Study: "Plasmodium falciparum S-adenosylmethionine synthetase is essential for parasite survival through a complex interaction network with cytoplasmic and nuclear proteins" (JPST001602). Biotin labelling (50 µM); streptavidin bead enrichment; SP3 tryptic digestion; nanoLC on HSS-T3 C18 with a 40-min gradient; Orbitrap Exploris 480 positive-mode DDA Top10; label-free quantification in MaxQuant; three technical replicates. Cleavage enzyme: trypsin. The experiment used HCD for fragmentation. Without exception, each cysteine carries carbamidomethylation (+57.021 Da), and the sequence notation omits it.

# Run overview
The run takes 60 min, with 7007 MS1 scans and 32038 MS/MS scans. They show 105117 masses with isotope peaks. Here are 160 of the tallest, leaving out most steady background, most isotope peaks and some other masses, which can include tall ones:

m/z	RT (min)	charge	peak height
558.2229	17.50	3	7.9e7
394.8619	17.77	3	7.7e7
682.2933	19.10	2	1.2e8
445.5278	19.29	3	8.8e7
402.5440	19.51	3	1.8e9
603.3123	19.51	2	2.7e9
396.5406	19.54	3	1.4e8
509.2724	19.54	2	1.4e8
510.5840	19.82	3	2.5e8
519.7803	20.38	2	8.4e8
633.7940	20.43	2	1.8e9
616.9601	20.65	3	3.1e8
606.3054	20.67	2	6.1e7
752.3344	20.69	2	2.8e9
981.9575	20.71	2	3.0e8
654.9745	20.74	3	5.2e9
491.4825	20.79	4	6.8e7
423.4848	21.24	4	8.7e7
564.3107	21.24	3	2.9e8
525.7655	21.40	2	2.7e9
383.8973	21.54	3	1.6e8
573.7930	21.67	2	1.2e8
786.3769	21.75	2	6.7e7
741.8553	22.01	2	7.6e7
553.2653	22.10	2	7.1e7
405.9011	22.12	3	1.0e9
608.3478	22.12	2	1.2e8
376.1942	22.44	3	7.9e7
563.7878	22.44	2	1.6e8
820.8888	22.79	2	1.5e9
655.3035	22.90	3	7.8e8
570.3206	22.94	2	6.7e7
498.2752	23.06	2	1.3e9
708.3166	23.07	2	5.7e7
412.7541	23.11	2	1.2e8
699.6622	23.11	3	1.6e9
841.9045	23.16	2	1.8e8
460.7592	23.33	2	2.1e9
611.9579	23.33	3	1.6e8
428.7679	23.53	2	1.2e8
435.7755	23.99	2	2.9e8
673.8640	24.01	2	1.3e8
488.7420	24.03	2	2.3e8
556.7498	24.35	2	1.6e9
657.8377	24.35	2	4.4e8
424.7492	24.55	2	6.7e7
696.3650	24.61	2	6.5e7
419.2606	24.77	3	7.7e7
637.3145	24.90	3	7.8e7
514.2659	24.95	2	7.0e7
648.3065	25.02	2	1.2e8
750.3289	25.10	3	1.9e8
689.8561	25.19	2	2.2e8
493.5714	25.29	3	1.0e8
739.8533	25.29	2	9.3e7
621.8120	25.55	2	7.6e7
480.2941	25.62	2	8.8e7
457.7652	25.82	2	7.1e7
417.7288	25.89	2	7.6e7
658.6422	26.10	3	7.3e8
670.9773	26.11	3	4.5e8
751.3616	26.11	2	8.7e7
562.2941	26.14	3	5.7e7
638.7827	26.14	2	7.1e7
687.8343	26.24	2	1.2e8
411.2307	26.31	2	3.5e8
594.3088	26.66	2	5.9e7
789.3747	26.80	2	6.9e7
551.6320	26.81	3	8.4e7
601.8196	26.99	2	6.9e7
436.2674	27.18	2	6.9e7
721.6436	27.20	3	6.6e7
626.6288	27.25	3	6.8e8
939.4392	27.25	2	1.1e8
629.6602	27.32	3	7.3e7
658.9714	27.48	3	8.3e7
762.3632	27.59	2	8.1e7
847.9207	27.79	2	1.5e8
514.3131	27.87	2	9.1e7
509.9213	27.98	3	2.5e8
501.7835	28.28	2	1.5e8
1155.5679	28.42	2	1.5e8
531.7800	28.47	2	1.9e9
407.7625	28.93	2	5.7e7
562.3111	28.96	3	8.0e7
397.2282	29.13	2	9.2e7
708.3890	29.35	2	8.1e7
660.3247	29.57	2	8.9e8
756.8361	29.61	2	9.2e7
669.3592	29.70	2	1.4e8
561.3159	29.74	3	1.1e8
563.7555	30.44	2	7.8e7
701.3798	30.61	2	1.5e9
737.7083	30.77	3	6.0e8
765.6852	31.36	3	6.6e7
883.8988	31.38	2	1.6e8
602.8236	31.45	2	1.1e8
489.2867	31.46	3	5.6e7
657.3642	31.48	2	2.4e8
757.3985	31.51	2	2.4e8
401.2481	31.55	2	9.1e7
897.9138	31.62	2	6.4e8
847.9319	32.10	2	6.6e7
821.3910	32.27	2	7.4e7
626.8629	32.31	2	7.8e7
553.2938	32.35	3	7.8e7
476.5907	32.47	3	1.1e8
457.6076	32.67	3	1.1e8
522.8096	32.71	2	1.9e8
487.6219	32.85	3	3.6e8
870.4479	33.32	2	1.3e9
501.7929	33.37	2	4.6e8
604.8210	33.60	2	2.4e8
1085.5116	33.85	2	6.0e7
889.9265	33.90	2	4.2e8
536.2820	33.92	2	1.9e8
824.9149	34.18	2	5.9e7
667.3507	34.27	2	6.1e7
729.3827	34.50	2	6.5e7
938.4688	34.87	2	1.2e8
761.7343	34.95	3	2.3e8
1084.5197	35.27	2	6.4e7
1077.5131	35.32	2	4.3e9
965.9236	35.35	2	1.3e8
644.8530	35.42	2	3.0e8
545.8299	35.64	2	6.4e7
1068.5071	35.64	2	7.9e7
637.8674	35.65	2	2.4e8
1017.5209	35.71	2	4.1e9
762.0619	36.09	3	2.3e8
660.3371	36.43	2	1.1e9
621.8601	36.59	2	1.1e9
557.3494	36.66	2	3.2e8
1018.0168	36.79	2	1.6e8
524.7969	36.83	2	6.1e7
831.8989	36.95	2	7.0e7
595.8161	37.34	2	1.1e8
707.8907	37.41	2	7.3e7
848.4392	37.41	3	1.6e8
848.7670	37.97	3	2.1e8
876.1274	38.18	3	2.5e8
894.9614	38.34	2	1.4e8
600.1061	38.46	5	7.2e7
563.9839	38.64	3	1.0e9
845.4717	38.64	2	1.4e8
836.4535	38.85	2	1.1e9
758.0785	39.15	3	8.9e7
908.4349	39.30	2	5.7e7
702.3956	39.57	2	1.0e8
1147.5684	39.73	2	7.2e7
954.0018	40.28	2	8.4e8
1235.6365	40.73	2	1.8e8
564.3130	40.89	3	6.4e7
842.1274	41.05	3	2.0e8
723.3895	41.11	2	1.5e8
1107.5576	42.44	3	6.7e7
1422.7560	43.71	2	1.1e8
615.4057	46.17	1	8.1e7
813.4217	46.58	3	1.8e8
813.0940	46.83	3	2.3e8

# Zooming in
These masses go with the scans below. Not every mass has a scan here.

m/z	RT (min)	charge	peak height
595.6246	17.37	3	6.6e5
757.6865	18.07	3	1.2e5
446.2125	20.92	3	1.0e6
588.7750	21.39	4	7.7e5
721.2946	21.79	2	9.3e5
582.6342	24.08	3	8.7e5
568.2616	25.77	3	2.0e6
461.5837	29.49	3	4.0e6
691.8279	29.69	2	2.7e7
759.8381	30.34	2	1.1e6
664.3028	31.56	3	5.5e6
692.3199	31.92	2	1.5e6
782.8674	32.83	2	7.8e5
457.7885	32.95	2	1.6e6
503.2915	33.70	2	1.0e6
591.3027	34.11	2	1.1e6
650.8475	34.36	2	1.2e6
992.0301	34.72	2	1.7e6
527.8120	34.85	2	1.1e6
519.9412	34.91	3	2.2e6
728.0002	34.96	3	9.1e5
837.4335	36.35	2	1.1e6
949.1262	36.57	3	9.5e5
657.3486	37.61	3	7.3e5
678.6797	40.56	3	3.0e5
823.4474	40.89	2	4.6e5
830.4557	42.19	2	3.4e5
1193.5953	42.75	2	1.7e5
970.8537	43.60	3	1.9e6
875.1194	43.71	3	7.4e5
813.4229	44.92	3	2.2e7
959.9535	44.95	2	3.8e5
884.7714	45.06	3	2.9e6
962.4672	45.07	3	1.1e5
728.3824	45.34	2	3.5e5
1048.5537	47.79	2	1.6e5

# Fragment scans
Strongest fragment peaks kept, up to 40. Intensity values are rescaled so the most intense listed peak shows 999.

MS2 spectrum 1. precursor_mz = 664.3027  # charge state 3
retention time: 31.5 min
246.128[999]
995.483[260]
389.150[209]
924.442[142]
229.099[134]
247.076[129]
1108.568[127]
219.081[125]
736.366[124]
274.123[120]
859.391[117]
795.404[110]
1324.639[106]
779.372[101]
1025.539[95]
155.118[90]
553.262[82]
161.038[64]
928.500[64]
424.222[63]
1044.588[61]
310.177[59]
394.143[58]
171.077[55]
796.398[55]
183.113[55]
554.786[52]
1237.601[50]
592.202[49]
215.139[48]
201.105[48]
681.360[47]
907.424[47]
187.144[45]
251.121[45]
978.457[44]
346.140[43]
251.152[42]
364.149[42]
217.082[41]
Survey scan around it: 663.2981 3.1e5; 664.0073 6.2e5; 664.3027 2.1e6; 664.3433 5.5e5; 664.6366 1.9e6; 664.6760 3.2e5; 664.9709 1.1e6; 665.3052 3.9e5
Identified fragments:
310.177 → y2
424.222 → y3
553.262 → y4
681.360 → y5
795.404 → y6
924.442 → y7
995.483 → y8
1108.568 → y9
554.786 → y9++
1237.601 → y10
1324.639 → y11
736.366 → y12++
859.391 → y14++
274.123 → b2
389.150 → b3
907.424 → y7-NH3
978.457 → y8-NH3
246.128 → a2
217.082 → int SE
219.081 → int DM-CO
247.076 → int DM
346.140 → int FSE-H2O
364.149 → int FSE
394.143 → int DMF
Ranked matches:
1) CLDMFSELAENKENYK, 99%

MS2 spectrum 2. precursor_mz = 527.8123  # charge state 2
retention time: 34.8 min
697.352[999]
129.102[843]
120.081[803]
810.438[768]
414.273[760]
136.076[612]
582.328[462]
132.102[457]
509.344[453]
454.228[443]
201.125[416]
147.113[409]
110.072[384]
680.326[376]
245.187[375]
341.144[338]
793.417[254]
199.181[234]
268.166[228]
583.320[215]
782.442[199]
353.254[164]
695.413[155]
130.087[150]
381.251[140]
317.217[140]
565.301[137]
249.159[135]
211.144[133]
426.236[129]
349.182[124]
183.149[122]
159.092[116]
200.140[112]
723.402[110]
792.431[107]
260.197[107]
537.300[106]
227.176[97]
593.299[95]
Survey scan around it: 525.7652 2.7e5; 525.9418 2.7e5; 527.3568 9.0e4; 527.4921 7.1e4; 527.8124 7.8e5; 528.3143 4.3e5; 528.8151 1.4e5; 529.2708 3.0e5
Identified fragments: no ion series assigned
Ranked matches: unidentified

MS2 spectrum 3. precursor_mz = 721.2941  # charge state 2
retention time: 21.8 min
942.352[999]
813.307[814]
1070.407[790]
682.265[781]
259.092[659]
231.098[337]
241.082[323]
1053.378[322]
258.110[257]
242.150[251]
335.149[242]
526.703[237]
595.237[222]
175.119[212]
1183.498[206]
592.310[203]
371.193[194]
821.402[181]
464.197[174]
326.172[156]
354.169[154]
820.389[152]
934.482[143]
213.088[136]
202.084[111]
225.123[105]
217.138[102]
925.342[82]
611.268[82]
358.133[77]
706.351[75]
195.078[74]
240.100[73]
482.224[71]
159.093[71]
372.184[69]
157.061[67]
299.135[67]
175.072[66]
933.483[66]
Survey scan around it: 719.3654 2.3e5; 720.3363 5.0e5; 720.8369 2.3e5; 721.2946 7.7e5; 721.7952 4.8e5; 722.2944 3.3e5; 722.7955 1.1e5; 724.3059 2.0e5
Identified fragments:
175.119 → y1
335.149 → y2
464.197 → y3
595.237 → y4
682.265 → y5
813.307 → y6
942.352 → y7
1070.407 → y8
1183.498 → y9
259.092 → b2
372.184 → b3
1053.378 → y8-NH3
526.703 → y8-H2O++
241.082 → b2-H2O
354.169 → b3-H2O
482.224 → b4-H2O
611.268 → b5-H2O
231.098 → a2
240.100 → int QE-H2O
242.150 → int IQ
258.110 → int QE
371.193 → int EIQ
Ranked matches:
1) EEIQEMSMECR, 99%

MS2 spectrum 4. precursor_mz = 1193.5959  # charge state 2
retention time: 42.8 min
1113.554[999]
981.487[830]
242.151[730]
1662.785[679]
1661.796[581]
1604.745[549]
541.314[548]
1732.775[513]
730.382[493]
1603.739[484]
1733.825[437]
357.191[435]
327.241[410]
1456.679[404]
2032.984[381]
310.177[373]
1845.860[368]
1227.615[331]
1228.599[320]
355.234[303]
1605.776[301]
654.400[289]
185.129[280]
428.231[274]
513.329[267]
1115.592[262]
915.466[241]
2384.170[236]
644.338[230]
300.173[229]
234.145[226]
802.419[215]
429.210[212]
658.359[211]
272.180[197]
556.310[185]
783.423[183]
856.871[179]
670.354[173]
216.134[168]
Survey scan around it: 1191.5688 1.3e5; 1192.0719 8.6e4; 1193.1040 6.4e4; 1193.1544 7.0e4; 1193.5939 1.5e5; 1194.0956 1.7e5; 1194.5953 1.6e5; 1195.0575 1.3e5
Identified fragments:
310.177 → y2
556.310 → y4
730.382 → y6
915.466 → y8
1113.554 → y10
1227.615 → y11
1456.679 → y13
1603.739 → y14
1732.775 → y15
1845.860 → y16
185.129 → b2
242.151 → b3
355.234 → b4
541.314 → b5
654.400 → b6
327.241 → a4
300.173 → int LW
357.191 → int GLW
429.210 → int WLE
1604.745 → y14 M+1
Ranked matches:
1) ALGLWLEFNDNPTNASSFVYK, 99%

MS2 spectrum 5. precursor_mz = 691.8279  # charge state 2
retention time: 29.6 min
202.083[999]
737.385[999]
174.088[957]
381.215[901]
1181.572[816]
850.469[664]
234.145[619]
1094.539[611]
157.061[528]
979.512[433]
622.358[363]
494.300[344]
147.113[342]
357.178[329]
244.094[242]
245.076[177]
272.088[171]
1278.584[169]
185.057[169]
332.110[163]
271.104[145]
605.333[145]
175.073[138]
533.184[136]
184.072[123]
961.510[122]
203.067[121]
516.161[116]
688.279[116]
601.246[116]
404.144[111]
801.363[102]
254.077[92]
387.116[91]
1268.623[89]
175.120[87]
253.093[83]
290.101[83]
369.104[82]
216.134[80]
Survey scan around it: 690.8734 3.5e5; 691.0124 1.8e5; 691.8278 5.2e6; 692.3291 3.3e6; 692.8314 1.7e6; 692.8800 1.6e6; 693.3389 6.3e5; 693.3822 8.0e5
Identified fragments:
147.113 → y1
234.145 → y2
381.215 → y3
494.300 → y4
622.358 → y5
737.385 → y6
850.469 → y7
979.512 → y8
1094.539 → y9
1181.572 → y10
202.083 → b2
404.144 → b4
533.184 → b5
216.134 → y2-H2O
605.333 → y5-NH3
961.510 → y8-H2O
184.072 → b2-H2O
185.057 → b2-NH3
271.104 → b3-H2O
272.088 → b3-NH3
387.116 → b4-NH3
516.161 → b5-NH3
174.088 → a2
157.061 → int SS-H2O
175.073 → int SS
203.067 → int SD
244.094 → int DQ
245.076 → int DE
290.101 → int SSD
332.110 → int SDE
357.178 → int IDQ
Ranked matches:
1) NSSDEIDQIFSK, 99%

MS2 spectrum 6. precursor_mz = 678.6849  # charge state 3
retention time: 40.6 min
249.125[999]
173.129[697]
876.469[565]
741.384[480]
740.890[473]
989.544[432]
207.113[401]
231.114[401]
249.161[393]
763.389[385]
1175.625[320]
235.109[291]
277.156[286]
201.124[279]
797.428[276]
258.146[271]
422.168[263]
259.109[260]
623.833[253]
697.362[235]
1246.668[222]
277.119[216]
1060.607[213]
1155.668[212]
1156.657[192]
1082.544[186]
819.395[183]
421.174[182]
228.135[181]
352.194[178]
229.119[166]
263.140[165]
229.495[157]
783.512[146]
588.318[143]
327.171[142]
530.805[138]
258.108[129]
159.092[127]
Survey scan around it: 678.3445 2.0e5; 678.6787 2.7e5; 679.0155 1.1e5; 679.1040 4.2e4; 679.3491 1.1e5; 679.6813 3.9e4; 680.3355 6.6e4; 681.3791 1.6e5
Identified fragments:
763.389 → y6
876.469 → y7
989.544 → y8
1060.607 → y9
530.805 → y9++
1175.625 → y10
588.318 → y10++
1246.668 → y11
623.833 → y11++
697.362 → y12++
740.890 → y13++
797.428 → y14++
277.119 → b2
258.146 → y2-H2O
259.109 → b2-H2O
422.168 → b3-H2O
741.384 → b13-H2O++
249.125 → a2
173.129 → int LS-CO
201.124 → int LS
207.113 → int SF-CO
235.109 → int SF
249.161 → int YL-CO
258.108 → int ADA
277.156 → int YL
421.174 → int SFAD
Ranked matches:
1) EFYLSFADALLTKEEEK isolated at M+1, 90%

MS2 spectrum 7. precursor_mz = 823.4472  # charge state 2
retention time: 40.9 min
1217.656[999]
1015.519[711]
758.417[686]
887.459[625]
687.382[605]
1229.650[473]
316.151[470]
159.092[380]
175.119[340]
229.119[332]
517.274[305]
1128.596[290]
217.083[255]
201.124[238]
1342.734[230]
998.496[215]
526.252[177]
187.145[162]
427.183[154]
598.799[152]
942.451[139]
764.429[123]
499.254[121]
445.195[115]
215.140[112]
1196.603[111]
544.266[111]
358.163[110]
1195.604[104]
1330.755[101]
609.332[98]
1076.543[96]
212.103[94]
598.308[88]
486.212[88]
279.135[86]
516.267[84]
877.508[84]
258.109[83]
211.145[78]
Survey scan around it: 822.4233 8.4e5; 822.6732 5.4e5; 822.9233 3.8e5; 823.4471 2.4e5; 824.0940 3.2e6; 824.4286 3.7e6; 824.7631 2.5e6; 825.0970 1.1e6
Identified fragments:
175.119 → y1
764.429 → y6
877.508 → y7
1217.656 → y10
609.332 → y10++
217.083 → b2
316.151 → b3
Ranked matches:
1) TDVLPNELFLEVTR, 90%
Likely also present: VEESVVNQGWITLQEAGINLDR/3 at m/z 824.09, with b2 229.119, b3 358.163, b4 445.195, y4 517.274, b5 544.266, y6 687.382, y7 758.417, y8 887.459, b9 942.451, y9 1015.519, y10 1128.596, y11 1229.650, y12 1342.734

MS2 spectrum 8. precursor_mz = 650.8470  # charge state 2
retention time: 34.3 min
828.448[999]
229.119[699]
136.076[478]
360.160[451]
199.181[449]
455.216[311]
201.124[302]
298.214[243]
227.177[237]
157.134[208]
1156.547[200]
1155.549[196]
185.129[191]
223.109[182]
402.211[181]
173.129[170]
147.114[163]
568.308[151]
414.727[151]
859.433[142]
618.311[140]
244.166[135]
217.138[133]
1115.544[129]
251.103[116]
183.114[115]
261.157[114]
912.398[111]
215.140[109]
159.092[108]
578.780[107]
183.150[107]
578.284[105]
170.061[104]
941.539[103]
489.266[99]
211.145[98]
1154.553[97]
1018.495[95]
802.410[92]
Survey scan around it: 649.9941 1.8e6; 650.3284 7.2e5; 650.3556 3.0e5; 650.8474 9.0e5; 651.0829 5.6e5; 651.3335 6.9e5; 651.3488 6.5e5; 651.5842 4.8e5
Identified fragments:
147.114 → y1
261.157 → y2
489.266 → y4
618.311 → y5
828.448 → y7
414.727 → y7++
941.539 → y8
229.119 → b2
360.160 → b3
201.124 → a2
455.216 → int PIED
Ranked matches:
1) IDMLPIEDINK, 99%

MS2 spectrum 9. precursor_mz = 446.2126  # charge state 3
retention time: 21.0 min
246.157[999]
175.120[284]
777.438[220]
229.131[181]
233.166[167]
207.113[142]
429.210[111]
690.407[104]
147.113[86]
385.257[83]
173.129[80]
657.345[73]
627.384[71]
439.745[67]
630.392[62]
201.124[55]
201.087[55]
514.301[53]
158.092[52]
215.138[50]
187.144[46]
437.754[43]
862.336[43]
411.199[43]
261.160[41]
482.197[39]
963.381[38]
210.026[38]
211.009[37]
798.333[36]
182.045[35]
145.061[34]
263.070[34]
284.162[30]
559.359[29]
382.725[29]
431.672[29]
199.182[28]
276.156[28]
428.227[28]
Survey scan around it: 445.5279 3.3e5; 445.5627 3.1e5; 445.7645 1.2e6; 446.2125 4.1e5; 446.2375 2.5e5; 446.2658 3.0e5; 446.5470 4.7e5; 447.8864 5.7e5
Identified fragments:
147.113 → y1
862.336 → y7
431.672 → y7++
963.381 → y8
482.197 → y8++
261.160 → b2
798.333 → y7-CH4SO
233.166 → a2
Ranked matches:
1) FILTSDDHM[+15.9949]NK, 90%

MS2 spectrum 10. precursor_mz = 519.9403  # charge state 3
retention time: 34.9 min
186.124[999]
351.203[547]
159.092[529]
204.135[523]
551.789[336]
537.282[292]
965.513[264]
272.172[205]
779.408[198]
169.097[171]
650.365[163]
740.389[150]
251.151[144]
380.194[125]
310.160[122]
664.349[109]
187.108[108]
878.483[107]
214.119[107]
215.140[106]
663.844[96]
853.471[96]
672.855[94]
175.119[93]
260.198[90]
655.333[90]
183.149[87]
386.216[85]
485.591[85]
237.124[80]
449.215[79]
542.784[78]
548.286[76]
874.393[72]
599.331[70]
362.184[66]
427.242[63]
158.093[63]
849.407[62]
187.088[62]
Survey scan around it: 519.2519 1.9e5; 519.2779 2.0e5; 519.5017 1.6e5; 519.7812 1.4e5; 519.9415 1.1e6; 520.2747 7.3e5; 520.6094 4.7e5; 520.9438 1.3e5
Identified fragments:
204.135 → y2
351.203 → y3
537.282 → y4
650.365 → y5
878.483 → y7
965.513 → y8
551.789 → y9++
672.855 → y11++
214.119 → b2
779.408 → b7
187.108 → y2-NH3
542.784 → y9-H2O++
599.331 → y10-H2O++
663.844 → y11-H2O++
186.124 → a2
251.151 → int LH
362.184 → int ELH-H2O
380.194 → int ELH
159.092 → imm. W
664.349 → y11-H2O++ M+1
Ranked matches:
1) NVELHSVELWFGK, 99%

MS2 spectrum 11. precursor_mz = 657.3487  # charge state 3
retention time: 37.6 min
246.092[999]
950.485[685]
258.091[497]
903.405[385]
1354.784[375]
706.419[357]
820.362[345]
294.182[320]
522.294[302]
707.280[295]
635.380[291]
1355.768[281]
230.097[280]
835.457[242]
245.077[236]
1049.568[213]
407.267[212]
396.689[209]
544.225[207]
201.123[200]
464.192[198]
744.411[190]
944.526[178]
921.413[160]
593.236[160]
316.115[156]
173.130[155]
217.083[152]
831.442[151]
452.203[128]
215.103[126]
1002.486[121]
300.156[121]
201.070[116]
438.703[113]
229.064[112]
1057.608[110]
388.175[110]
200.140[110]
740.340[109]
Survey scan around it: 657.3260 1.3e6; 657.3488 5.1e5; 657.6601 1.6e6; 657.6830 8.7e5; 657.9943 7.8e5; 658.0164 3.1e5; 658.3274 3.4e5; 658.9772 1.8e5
Identified fragments:
744.411 → y6
831.442 → y7
944.526 → y8
1057.608 → y9
1354.784 → y12
246.092 → b2
229.064 → b2-NH3
Ranked matches:
1) MNIPCPSLILSPHLYSK, 90%
Likely also present: YYHENLTVDEALDIFK/3 at m/z 657.33, with y2 294.182, y3 407.267, y4 522.294, b4 593.236, y5 635.380, y6 706.419, b5 707.280, y7 835.457, b7 921.413, y8 950.485

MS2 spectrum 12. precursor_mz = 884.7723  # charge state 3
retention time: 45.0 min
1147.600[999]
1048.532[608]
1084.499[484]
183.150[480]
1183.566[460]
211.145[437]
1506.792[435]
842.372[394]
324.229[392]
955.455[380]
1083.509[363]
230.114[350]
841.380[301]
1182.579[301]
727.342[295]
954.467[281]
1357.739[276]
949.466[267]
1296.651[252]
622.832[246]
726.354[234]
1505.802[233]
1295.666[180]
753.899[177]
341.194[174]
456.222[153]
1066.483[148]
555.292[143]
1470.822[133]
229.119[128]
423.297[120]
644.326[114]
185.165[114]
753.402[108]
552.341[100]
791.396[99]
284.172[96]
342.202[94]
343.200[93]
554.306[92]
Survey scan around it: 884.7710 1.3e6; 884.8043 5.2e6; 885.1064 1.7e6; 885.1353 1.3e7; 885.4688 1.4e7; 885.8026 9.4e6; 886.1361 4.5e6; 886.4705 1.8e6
Identified fragments:
230.114 → b2
343.200 → b3
Ranked matches:
1) TQIIDYDGNVIEDLKEWMIDNK, 60%
Likely also present: SKGEELFTGVVPILVELDGDVNGHK/3 at m/z 884.80, with y2 284.172, y3 341.194, y5 554.306, b6 644.326, y7 726.354, b7 791.396, y8 841.380, b9 949.466, y9 954.467, b10 1048.532, y10 1083.509, b11 1147.600, y11 1182.579, y12 1295.666, b13 1357.739, b14 1470.822, y14 1505.802

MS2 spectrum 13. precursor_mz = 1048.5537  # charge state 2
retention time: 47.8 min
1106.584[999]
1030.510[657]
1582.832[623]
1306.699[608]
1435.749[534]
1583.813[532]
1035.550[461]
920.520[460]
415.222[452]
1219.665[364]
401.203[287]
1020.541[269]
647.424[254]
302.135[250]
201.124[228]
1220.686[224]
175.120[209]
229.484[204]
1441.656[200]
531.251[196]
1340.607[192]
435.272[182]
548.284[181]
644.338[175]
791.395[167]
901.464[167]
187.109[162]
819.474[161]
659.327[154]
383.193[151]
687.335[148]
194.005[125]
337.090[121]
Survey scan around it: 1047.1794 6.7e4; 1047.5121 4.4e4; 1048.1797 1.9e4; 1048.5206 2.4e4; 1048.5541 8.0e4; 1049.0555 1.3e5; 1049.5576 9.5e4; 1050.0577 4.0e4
Identified fragments:
175.120 → y1
435.272 → y3
647.424 → y5
819.474 → y7
920.520 → y8
1035.550 → y9
1106.584 → y10
1219.665 → y11
1306.699 → y12
1435.749 → y13
1582.832 → y14
201.124 → b2
415.222 → b4
187.109 → int SV
302.135 → int SVD
401.203 → int SVDV
Ranked matches:
1) ISVDVFESIADTGDIVLFR, 99%

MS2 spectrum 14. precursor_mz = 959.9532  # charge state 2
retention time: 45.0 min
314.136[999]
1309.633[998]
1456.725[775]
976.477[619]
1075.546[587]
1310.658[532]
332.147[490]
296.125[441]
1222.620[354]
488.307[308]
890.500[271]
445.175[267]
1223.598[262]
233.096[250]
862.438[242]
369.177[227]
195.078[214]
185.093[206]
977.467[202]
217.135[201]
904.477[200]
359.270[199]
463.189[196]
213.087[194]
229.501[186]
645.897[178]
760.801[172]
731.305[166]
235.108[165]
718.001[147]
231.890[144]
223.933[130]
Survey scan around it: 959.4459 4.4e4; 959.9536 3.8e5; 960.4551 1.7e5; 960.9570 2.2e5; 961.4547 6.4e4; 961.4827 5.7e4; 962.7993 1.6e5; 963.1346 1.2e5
Identified fragments:
359.270 → y3
488.307 → y4
862.438 → y7
976.477 → y8
1075.546 → y9
1222.620 → y10
1309.633 → y11
1456.725 → y12
332.147 → b3
463.189 → b4
213.087 → b2-H2O
314.136 → b3-H2O
445.175 → b4-H2O
233.096 → int TM
235.108 → int FS
Ranked matches:
1) ETTMFSFVNNMEELVK, 99%

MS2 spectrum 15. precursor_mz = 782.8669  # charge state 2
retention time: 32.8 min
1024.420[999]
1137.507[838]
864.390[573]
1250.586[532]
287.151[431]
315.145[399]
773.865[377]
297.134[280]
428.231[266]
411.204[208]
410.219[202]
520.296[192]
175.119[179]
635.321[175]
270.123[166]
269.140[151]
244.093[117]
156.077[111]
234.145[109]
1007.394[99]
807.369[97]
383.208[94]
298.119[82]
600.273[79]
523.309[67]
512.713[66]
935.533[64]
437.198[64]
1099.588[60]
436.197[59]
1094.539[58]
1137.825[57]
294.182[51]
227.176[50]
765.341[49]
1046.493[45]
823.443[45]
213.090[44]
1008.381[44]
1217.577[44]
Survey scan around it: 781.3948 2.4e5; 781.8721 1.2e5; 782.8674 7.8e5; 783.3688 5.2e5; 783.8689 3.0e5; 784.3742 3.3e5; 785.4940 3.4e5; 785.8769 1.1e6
Identified fragments:
175.119 → y1
520.296 → y4
635.321 → y5
807.369 → y7
864.390 → y8
1024.420 → y9
512.713 → y9++
1137.507 → y10
1250.586 → y11
315.145 → b2
428.231 → b3
1007.394 → y9-NH3
297.134 → b2-H2O
298.119 → b2-NH3
410.219 → b3-H2O
411.204 → b3-NH3
523.309 → b4-H2O
287.151 → a2
773.865 → p-H2O++
227.176 → int II
Ranked matches:
1) QWIICGGDDMTIR, 99%

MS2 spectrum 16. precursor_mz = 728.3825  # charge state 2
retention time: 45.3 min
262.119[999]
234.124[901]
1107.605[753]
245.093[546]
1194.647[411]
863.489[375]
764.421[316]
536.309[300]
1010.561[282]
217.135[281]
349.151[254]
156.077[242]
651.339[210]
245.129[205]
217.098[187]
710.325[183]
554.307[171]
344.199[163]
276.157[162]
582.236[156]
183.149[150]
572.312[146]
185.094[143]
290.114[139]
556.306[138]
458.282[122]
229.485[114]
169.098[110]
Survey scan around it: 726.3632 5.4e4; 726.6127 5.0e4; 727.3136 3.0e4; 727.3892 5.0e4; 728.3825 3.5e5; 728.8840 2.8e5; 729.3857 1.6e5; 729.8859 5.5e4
Identified fragments:
276.157 → y2
536.309 → y4
651.339 → y5
764.421 → y6
863.489 → y7
1010.561 → y8
1107.605 → y9
554.307 → y9++
1194.647 → y10
262.119 → b2
349.151 → b3
245.093 → b2-NH3
234.124 → a2
185.094 → int SP
217.135 → int PF-CO
245.129 → int PF
344.199 → int PFV
572.312 → int PFVLD
Ranked matches:
1) NFSPFVLDFLEK, 99%

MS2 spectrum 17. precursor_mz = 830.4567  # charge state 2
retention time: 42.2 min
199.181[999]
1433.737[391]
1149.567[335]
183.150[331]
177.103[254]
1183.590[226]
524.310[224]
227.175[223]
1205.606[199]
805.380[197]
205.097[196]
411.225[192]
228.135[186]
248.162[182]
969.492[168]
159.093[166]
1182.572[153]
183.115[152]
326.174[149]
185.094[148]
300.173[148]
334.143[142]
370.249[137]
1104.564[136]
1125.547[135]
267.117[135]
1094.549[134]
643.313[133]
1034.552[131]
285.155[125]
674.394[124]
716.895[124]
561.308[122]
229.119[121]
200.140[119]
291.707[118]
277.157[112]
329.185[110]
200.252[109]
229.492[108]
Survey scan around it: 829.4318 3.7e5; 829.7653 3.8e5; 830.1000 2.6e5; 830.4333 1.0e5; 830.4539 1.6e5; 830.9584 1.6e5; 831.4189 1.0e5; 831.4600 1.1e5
Identified fragments:
248.162 → y2
411.225 → y3
524.310 → y4
1034.552 → y8
1149.567 → y9
1433.737 → y12
227.175 → b2
199.181 → a2
285.155 → int IGN
Ranked matches:
1) LIGNIDSYFLLYTK, 90%

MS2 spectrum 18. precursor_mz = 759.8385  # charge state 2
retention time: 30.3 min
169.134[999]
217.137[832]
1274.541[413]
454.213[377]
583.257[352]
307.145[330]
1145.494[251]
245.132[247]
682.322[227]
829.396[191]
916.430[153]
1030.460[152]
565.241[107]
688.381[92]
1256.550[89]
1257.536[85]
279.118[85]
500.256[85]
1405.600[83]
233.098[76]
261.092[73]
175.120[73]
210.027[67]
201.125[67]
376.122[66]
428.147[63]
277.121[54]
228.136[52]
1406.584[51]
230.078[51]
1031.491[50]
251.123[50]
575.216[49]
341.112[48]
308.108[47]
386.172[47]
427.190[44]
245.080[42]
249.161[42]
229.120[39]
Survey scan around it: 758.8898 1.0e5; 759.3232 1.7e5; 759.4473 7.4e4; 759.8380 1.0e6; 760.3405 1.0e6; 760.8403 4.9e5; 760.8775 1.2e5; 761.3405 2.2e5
Identified fragments:
307.145 → y2
454.213 → y3
583.257 → y4
682.322 → y5
829.396 → y6
916.430 → y7
1030.460 → y8
1145.494 → y9
1274.541 → y10
245.132 → b2
565.241 → y4-H2O
217.137 → a2
201.125 → int VE-CO
229.120 → int VE
230.078 → int DN
233.098 → int ME-CO
245.080 → int ED
261.092 → int ME
277.121 → int EF
308.108 → int FC
376.122 → int MED
Ranked matches:
1) LMEDNSFVEFCK, 99%

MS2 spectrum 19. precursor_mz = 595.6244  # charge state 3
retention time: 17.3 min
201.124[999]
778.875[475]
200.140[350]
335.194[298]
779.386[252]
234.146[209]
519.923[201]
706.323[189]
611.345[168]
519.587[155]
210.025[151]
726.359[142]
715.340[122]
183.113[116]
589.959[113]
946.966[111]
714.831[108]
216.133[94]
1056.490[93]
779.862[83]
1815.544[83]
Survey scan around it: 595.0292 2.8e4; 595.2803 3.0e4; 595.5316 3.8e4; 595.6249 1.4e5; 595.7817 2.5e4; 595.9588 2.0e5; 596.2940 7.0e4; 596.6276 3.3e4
Identified fragments:
234.146 → y2
335.194 → y3
611.345 → y5
1056.490 → y9
714.831 → y12++
778.875 → y13++
519.587 → y13+++
216.133 → y2-H2O
706.323 → y12-NH3++
201.124 → a2
519.923 → y13+++ M+1
Ranked matches:
1) DIKEDKDTNDYITSK, 99%

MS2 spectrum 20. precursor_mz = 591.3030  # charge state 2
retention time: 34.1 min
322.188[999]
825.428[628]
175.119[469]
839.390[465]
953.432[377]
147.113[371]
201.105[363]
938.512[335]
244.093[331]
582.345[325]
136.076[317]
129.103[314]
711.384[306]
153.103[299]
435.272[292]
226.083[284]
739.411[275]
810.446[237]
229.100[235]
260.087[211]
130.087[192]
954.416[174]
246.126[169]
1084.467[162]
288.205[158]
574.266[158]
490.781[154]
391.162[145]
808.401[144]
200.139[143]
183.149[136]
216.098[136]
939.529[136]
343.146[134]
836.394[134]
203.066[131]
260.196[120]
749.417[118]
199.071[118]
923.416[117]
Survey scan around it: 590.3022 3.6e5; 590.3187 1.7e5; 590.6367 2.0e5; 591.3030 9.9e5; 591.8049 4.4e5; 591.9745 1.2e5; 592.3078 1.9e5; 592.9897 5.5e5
Identified fragments:
175.119 → y1
288.205 → y2
435.272 → y3
582.345 → y4
711.384 → y5
825.428 → y6
938.512 → y7
244.093 → b2
808.401 → y6-NH3
226.083 → b2-H2O
216.098 → a2
391.162 → int NEF
Ranked matches:
1) ENLNEFFLR, 99%

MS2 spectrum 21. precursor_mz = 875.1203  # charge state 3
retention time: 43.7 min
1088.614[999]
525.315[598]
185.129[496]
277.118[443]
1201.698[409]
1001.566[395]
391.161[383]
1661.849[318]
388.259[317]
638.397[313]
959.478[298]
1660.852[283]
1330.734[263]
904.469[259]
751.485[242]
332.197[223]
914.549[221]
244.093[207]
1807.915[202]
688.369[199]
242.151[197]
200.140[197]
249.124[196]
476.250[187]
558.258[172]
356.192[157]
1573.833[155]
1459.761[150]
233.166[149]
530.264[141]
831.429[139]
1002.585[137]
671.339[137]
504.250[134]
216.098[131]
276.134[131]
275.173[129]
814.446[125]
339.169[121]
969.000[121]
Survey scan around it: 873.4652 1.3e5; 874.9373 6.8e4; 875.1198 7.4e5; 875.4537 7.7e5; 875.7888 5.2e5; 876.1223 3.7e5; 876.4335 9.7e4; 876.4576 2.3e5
Identified fragments:
275.173 → y2
388.259 → y3
525.315 → y4
638.397 → y5
751.485 → y6
914.549 → y7
1088.614 → y9
1201.698 → y10
1330.734 → y11
1573.833 → y13
1660.852 → y14
1807.915 → y15
904.469 → y15++
185.129 → b2
332.197 → b3
688.369 → b6
558.258 → b5-NH3
671.339 → b6-NH3
216.098 → int EN-CO
242.151 → int LQ
244.093 → int EN
249.124 → int FE-CO
276.134 → int QF
277.118 → int FE
356.192 → int NLQ
391.161 → int FEN
476.250 → int LQFS
504.250 → int LFEN
1661.849 → y14 M+1
Ranked matches:
1) ALFENLQFSNEEISSYLLHLQK, 99%

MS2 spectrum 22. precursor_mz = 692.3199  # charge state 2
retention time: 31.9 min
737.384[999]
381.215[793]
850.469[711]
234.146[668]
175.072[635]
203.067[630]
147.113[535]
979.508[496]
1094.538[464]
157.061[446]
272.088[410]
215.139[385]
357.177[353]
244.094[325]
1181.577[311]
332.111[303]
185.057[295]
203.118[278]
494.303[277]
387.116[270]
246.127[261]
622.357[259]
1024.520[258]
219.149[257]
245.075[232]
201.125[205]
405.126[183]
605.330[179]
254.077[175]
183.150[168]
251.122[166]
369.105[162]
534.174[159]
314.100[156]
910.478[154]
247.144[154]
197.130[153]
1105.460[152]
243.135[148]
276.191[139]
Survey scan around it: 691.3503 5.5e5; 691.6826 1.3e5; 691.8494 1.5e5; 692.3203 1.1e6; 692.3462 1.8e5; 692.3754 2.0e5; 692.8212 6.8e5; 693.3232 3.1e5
Relative to scan 5, this peptide measures about 0.98 Da heavier. Recurring here: that scan's y3, y4, y5, y6, y7, y8, y9 and y10. Shifted by that mass: that scan's b2 to 203.067, b4 to 405.126, b5 to 534.174.
Identified fragments:
147.113 → y1
234.146 → y2
381.215 → y3
494.303 → y4
622.357 → y5
737.384 → y6
850.469 → y7
979.508 → y8
1094.538 → y9
1181.577 → y10
203.067 → b2
405.126 → b4
534.174 → b5
605.330 → y5-NH3
185.057 → b2-H2O
272.088 → b3-H2O
387.116 → b4-H2O
175.072 → a2
215.139 → int EI-CO
243.135 → int EI
244.094 → int DQ
245.075 → int DE
314.100 → int SDE-H2O
332.111 → int SDE
357.177 → int IDQ
Ranked matches:
1) N[+0.9840]SSDEIDQIFSK, 98%

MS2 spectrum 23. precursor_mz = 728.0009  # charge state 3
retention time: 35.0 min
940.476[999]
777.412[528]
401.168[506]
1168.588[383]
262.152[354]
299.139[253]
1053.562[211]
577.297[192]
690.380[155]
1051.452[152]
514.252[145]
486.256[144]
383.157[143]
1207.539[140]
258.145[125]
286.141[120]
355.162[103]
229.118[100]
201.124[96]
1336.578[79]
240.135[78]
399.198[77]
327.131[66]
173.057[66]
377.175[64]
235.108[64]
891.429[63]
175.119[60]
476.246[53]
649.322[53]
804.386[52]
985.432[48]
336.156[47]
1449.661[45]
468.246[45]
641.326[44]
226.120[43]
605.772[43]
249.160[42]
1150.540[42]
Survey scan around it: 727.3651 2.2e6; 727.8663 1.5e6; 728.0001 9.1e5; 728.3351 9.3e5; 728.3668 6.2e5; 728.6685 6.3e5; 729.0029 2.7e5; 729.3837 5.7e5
Identified fragments:
399.198 → y3
641.326 → y5
804.386 → y6
891.429 → y7
1051.452 → y8
1207.539 → y10
1336.578 → y11
1449.661 → y12
327.131 → b2
299.139 → a2
Ranked matches:
1) YYTAYALEGVCSYLEHDK, 99%

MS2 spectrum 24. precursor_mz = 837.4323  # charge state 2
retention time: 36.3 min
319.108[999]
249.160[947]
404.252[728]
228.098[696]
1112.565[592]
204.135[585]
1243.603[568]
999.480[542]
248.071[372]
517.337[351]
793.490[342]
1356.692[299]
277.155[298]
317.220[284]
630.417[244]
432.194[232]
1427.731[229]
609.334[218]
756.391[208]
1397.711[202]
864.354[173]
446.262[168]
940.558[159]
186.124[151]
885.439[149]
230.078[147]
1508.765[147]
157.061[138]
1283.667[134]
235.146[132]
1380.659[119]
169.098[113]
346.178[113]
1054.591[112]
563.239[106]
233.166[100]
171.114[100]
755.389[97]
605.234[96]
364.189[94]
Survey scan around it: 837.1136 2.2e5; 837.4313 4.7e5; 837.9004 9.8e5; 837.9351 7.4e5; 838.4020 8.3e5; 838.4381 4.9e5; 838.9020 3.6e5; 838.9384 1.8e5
Identified fragments:
204.135 → y2
317.220 → y3
404.252 → y4
517.337 → y5
630.417 → y6
793.490 → y7
940.558 → y8
1054.591 → y9
1283.667 → y11
1397.711 → y12
277.155 → b2
186.124 → y2-H2O
864.354 → b7-NH3
249.160 → a2
171.114 → int IG
230.078 → int ND
Ranked matches:
1) YLNDNNFYIISIGK, 99%
Likely also present: SCALMINEFYEGIK/2 at m/z 837.90, with b2 248.071, b3 319.108, b4 432.194, y4 446.262, y6 756.391, y7 885.439, y8 999.480, y9 1112.565, y10 1243.603, y11 1356.692, y12 1427.731

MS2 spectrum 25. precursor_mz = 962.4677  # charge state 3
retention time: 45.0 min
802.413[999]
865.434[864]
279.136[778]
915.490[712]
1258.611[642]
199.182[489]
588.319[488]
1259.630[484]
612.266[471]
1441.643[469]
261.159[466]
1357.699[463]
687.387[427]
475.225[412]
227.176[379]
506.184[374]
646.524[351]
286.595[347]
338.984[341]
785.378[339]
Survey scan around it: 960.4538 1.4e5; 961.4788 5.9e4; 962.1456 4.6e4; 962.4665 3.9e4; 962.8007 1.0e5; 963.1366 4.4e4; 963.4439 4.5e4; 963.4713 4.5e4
Identified fragments:
475.225 → y4
588.319 → y5
687.387 → y6
802.413 → y7
915.490 → y8
1258.611 → y11
1357.699 → y12
865.434 → b7
1441.643 → b12
785.378 → y7-NH3
199.182 → int LL-CO
227.176 → int LL
261.159 → int LF
Ranked matches:
1) IHNCNLLFNEDASVDDLIDVIEGNR, 90%

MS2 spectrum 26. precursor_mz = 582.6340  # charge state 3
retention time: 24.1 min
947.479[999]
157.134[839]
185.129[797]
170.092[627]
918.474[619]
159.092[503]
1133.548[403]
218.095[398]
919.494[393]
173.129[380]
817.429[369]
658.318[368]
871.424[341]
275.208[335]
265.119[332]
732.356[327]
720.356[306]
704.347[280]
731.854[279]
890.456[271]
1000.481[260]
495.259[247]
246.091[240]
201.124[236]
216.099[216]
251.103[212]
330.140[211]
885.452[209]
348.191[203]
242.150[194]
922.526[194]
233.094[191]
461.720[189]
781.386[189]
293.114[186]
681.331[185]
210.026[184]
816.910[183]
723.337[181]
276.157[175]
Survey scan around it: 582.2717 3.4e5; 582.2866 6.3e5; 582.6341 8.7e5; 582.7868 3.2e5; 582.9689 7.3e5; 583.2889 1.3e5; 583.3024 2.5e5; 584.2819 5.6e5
Identified fragments:
275.208 → y2
720.356 → y6
890.456 → y8
947.479 → y9
1133.548 → y10
681.331 → y12++
731.854 → y13++
781.386 → y14++
816.910 → y15++
185.129 → b2
723.337 → y13-NH3++
157.134 → a2
173.129 → int VT-CO
201.124 → int VT
216.099 → int TN
330.140 → int TNN
159.092 → imm. W
732.356 → y13++ M+1
Ranked matches:
1) LAVTNNWGGINSEDKK, 99%

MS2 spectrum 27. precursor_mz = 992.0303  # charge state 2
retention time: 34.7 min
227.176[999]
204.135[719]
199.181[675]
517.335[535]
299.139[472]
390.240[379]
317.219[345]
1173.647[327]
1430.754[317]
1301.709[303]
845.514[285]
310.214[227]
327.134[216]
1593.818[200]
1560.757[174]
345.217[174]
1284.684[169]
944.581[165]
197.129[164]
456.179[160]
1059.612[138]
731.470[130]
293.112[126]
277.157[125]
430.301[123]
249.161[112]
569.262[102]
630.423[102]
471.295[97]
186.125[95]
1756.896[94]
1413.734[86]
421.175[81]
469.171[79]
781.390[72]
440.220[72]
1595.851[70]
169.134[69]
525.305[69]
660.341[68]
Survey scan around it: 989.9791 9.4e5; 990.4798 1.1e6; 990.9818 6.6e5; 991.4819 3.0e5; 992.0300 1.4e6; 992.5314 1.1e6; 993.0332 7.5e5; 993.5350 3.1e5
Identified fragments:
204.135 → y2
317.219 → y3
430.301 → y4
517.335 → y5
630.423 → y6
731.470 → y7
845.514 → y8
944.581 → y9
1059.612 → y10
1173.647 → y11
1301.709 → y12
1430.754 → y13
1593.818 → y14
1756.896 → y15
227.176 → b2
390.240 → b3
186.125 → y2-H2O
1284.684 → y12-NH3
1413.734 → y13-NH3
199.181 → a2
249.161 → int LY-CO
277.157 → int LY
293.112 → int YE
299.139 → int YY-CO
327.134 → int YY
421.175 → int YEQ
440.220 → int LYY
456.179 → int YYE
569.262 → int LYYE
Ranked matches:
1) ILYYEQNDVNTISLIGK, 99%

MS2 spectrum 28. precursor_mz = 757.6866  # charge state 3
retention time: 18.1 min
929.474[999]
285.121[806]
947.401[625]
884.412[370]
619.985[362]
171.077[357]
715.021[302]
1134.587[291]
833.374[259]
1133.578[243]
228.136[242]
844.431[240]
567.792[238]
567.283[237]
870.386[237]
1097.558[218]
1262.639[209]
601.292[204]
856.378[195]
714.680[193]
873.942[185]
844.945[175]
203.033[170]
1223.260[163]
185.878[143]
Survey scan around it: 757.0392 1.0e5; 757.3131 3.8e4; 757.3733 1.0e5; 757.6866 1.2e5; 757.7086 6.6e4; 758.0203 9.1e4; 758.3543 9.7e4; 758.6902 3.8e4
Identified fragments: no ion series assigned
Ranked matches: unassigned

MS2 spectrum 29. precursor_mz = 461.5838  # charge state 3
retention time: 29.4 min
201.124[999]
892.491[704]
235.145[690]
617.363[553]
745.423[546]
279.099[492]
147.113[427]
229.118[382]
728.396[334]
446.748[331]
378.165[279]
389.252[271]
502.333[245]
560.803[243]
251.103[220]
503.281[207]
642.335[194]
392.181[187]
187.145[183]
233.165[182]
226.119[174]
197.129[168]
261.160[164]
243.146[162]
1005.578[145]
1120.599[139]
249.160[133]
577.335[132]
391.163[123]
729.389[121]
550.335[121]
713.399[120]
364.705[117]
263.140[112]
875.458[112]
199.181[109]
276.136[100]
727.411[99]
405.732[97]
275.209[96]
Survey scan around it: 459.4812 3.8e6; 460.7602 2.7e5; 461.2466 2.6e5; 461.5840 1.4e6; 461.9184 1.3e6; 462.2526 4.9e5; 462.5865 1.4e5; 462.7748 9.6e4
Identified fragments:
147.113 → y1
275.209 → y2
389.252 → y3
502.333 → y4
617.363 → y5
745.423 → y6
892.491 → y7
446.748 → y7++
1005.578 → y8
1120.599 → y9
560.803 → y9++
642.335 → y10++
263.140 → b2
378.165 → b3
727.411 → y6-H2O
728.396 → y6-NH3
364.705 → y6-NH3++
875.458 → y7-NH3
235.145 → a2
201.124 → int DL-CO
229.118 → int DL
233.165 → int LF-CO
243.146 → int NK
251.103 → int YD-CO
261.160 → int LF
276.136 → int FQ
279.099 → int YD
391.163 → int FQD
392.181 → int YDL
Ranked matches:
1) VYDLFQDINKK, 99%

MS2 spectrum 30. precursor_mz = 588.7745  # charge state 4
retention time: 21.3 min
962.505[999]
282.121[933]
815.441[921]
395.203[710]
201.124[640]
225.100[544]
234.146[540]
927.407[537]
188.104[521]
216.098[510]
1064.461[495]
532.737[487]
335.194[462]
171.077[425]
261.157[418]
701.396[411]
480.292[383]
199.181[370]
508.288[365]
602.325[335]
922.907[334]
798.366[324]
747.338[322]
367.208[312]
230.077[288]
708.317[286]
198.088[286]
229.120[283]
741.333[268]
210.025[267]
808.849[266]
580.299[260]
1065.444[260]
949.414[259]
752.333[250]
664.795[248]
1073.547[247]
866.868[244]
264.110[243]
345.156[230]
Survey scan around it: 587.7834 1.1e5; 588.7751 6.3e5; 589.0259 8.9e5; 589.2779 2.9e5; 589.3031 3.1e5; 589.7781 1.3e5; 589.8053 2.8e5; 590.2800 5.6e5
Identified fragments:
234.146 → y2
335.194 → y3
798.366 → y7
927.407 → y8
1064.461 → y9
532.737 → y9++
664.795 → y11++
708.317 → y12++
808.849 → y14++
922.907 → y16++
395.203 → b4
508.288 → b5
367.208 → a4
480.292 → a5
264.110 → int GSH-H2O
282.121 → int GSH
Ranked matches:
1) IGSHIIDNSSTYHESDNFTSK, 99%

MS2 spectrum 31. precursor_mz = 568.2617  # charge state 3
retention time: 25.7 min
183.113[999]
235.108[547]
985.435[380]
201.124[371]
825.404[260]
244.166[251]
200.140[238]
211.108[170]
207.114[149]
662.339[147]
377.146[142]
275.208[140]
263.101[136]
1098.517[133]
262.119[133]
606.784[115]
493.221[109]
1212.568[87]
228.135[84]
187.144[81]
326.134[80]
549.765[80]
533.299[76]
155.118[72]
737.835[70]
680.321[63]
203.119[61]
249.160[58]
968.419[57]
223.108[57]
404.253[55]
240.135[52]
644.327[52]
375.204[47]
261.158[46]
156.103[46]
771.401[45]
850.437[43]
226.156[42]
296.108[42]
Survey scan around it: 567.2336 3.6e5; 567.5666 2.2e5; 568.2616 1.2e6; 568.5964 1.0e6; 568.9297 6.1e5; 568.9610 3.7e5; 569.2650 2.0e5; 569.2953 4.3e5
Identified fragments:
275.208 → y2
404.253 → y3
533.299 → y4
662.339 → y5
825.404 → y6
985.435 → y7
493.221 → y7++
1098.517 → y8
549.765 → y8++
1212.568 → y9
606.784 → y9++
680.321 → y10++
737.835 → y11++
644.327 → y5-H2O
211.108 → b2-H2O
326.134 → b3-H2O
201.124 → a2
200.140 → int NL-CO
228.135 → int NL
262.119 → int FN
375.204 → int FNL
377.146 → int DFN
Ranked matches:
1) EVDFNLCYEEEKK, 99%

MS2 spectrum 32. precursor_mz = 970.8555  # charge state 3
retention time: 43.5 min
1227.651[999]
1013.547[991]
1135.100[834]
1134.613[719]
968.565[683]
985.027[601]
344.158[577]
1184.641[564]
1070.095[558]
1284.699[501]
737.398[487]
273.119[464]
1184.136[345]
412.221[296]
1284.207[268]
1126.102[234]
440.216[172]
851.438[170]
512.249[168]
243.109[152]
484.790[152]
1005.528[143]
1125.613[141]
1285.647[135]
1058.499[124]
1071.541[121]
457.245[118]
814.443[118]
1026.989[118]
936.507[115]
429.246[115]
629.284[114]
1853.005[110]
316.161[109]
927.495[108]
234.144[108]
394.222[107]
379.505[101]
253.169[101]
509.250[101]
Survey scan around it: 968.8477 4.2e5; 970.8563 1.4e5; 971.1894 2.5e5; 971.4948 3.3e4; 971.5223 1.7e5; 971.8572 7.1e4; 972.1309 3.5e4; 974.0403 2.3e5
Identified fragments:
968.565 → y8
484.790 → y8++
737.398 → y12++
851.438 → y14++
936.507 → y16++
985.027 → y17++
1013.547 → y18++
1070.095 → y19++
1134.613 → y20++
1184.136 → y21++
1227.651 → y22++
1284.207 → y23++
273.119 → b3
344.158 → b4
457.245 → b5
927.495 → y16-H2O++
1125.613 → y20-H2O++
1126.102 → y20-NH3++
440.216 → b5-NH3
316.161 → a4
429.246 → a5
243.109 → int GNA
1184.641 → y21++ M+1
1284.699 → y23++ M+1
Ranked matches:
1) TGNALSVELGPGILDNIYDGIQRPLER, 90%

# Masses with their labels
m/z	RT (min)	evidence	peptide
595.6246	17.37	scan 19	DIKEDKDTNDYITSK
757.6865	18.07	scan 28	unassigned
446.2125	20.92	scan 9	FILTSDDHM[+15.9949]NK
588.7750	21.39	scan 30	IGSHIIDNSSTYHESDNFTSK
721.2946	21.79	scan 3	EEIQEMSMECR
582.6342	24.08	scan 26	LAVTNNWGGINSEDKK
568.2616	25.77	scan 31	EVDFNLCYEEEKK
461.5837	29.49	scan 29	VYDLFQDINKK
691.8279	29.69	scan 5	NSSDEIDQIFSK
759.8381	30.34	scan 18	LMEDNSFVEFCK
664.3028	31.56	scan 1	CLDMFSELAENKENYK
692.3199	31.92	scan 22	N[+0.9840]SSDEIDQIFSK
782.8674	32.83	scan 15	QWIICGGDDMTIR
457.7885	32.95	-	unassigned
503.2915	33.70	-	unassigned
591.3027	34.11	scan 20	ENLNEFFLR
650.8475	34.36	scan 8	IDMLPIEDINK
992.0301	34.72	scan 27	ILYYEQNDVNTISLIGK
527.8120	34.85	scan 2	unassigned
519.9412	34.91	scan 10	NVELHSVELWFGK
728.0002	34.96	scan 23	YYTAYALEGVCSYLEHDK
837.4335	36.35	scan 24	YLNDNNFYIISIGK
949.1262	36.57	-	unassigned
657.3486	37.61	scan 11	MNIPCPSLILSPHLYSK
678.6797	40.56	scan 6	EFYLSFADALLTKEEEK isolated at M+1
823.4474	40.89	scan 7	TDVLPNELFLEVTR
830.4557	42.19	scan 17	LIGNIDSYFLLYTK
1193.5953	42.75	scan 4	ALGLWLEFNDNPTNASSFVYK
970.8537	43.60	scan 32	TGNALSVELGPGILDNIYDGIQRPLER
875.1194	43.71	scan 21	ALFENLQFSNEEISSYLLHLQK
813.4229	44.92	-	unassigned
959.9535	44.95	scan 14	ETTMFSFVNNMEELVK
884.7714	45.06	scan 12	TQIIDYDGNVIEDLKEWMIDNK (uncertain)
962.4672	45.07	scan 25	IHNCNLLFNEDASVDDLIDVIEGNR
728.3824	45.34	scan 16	NFSPFVLDFLEK
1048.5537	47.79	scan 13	ISVDVFESIADTGDIVLFR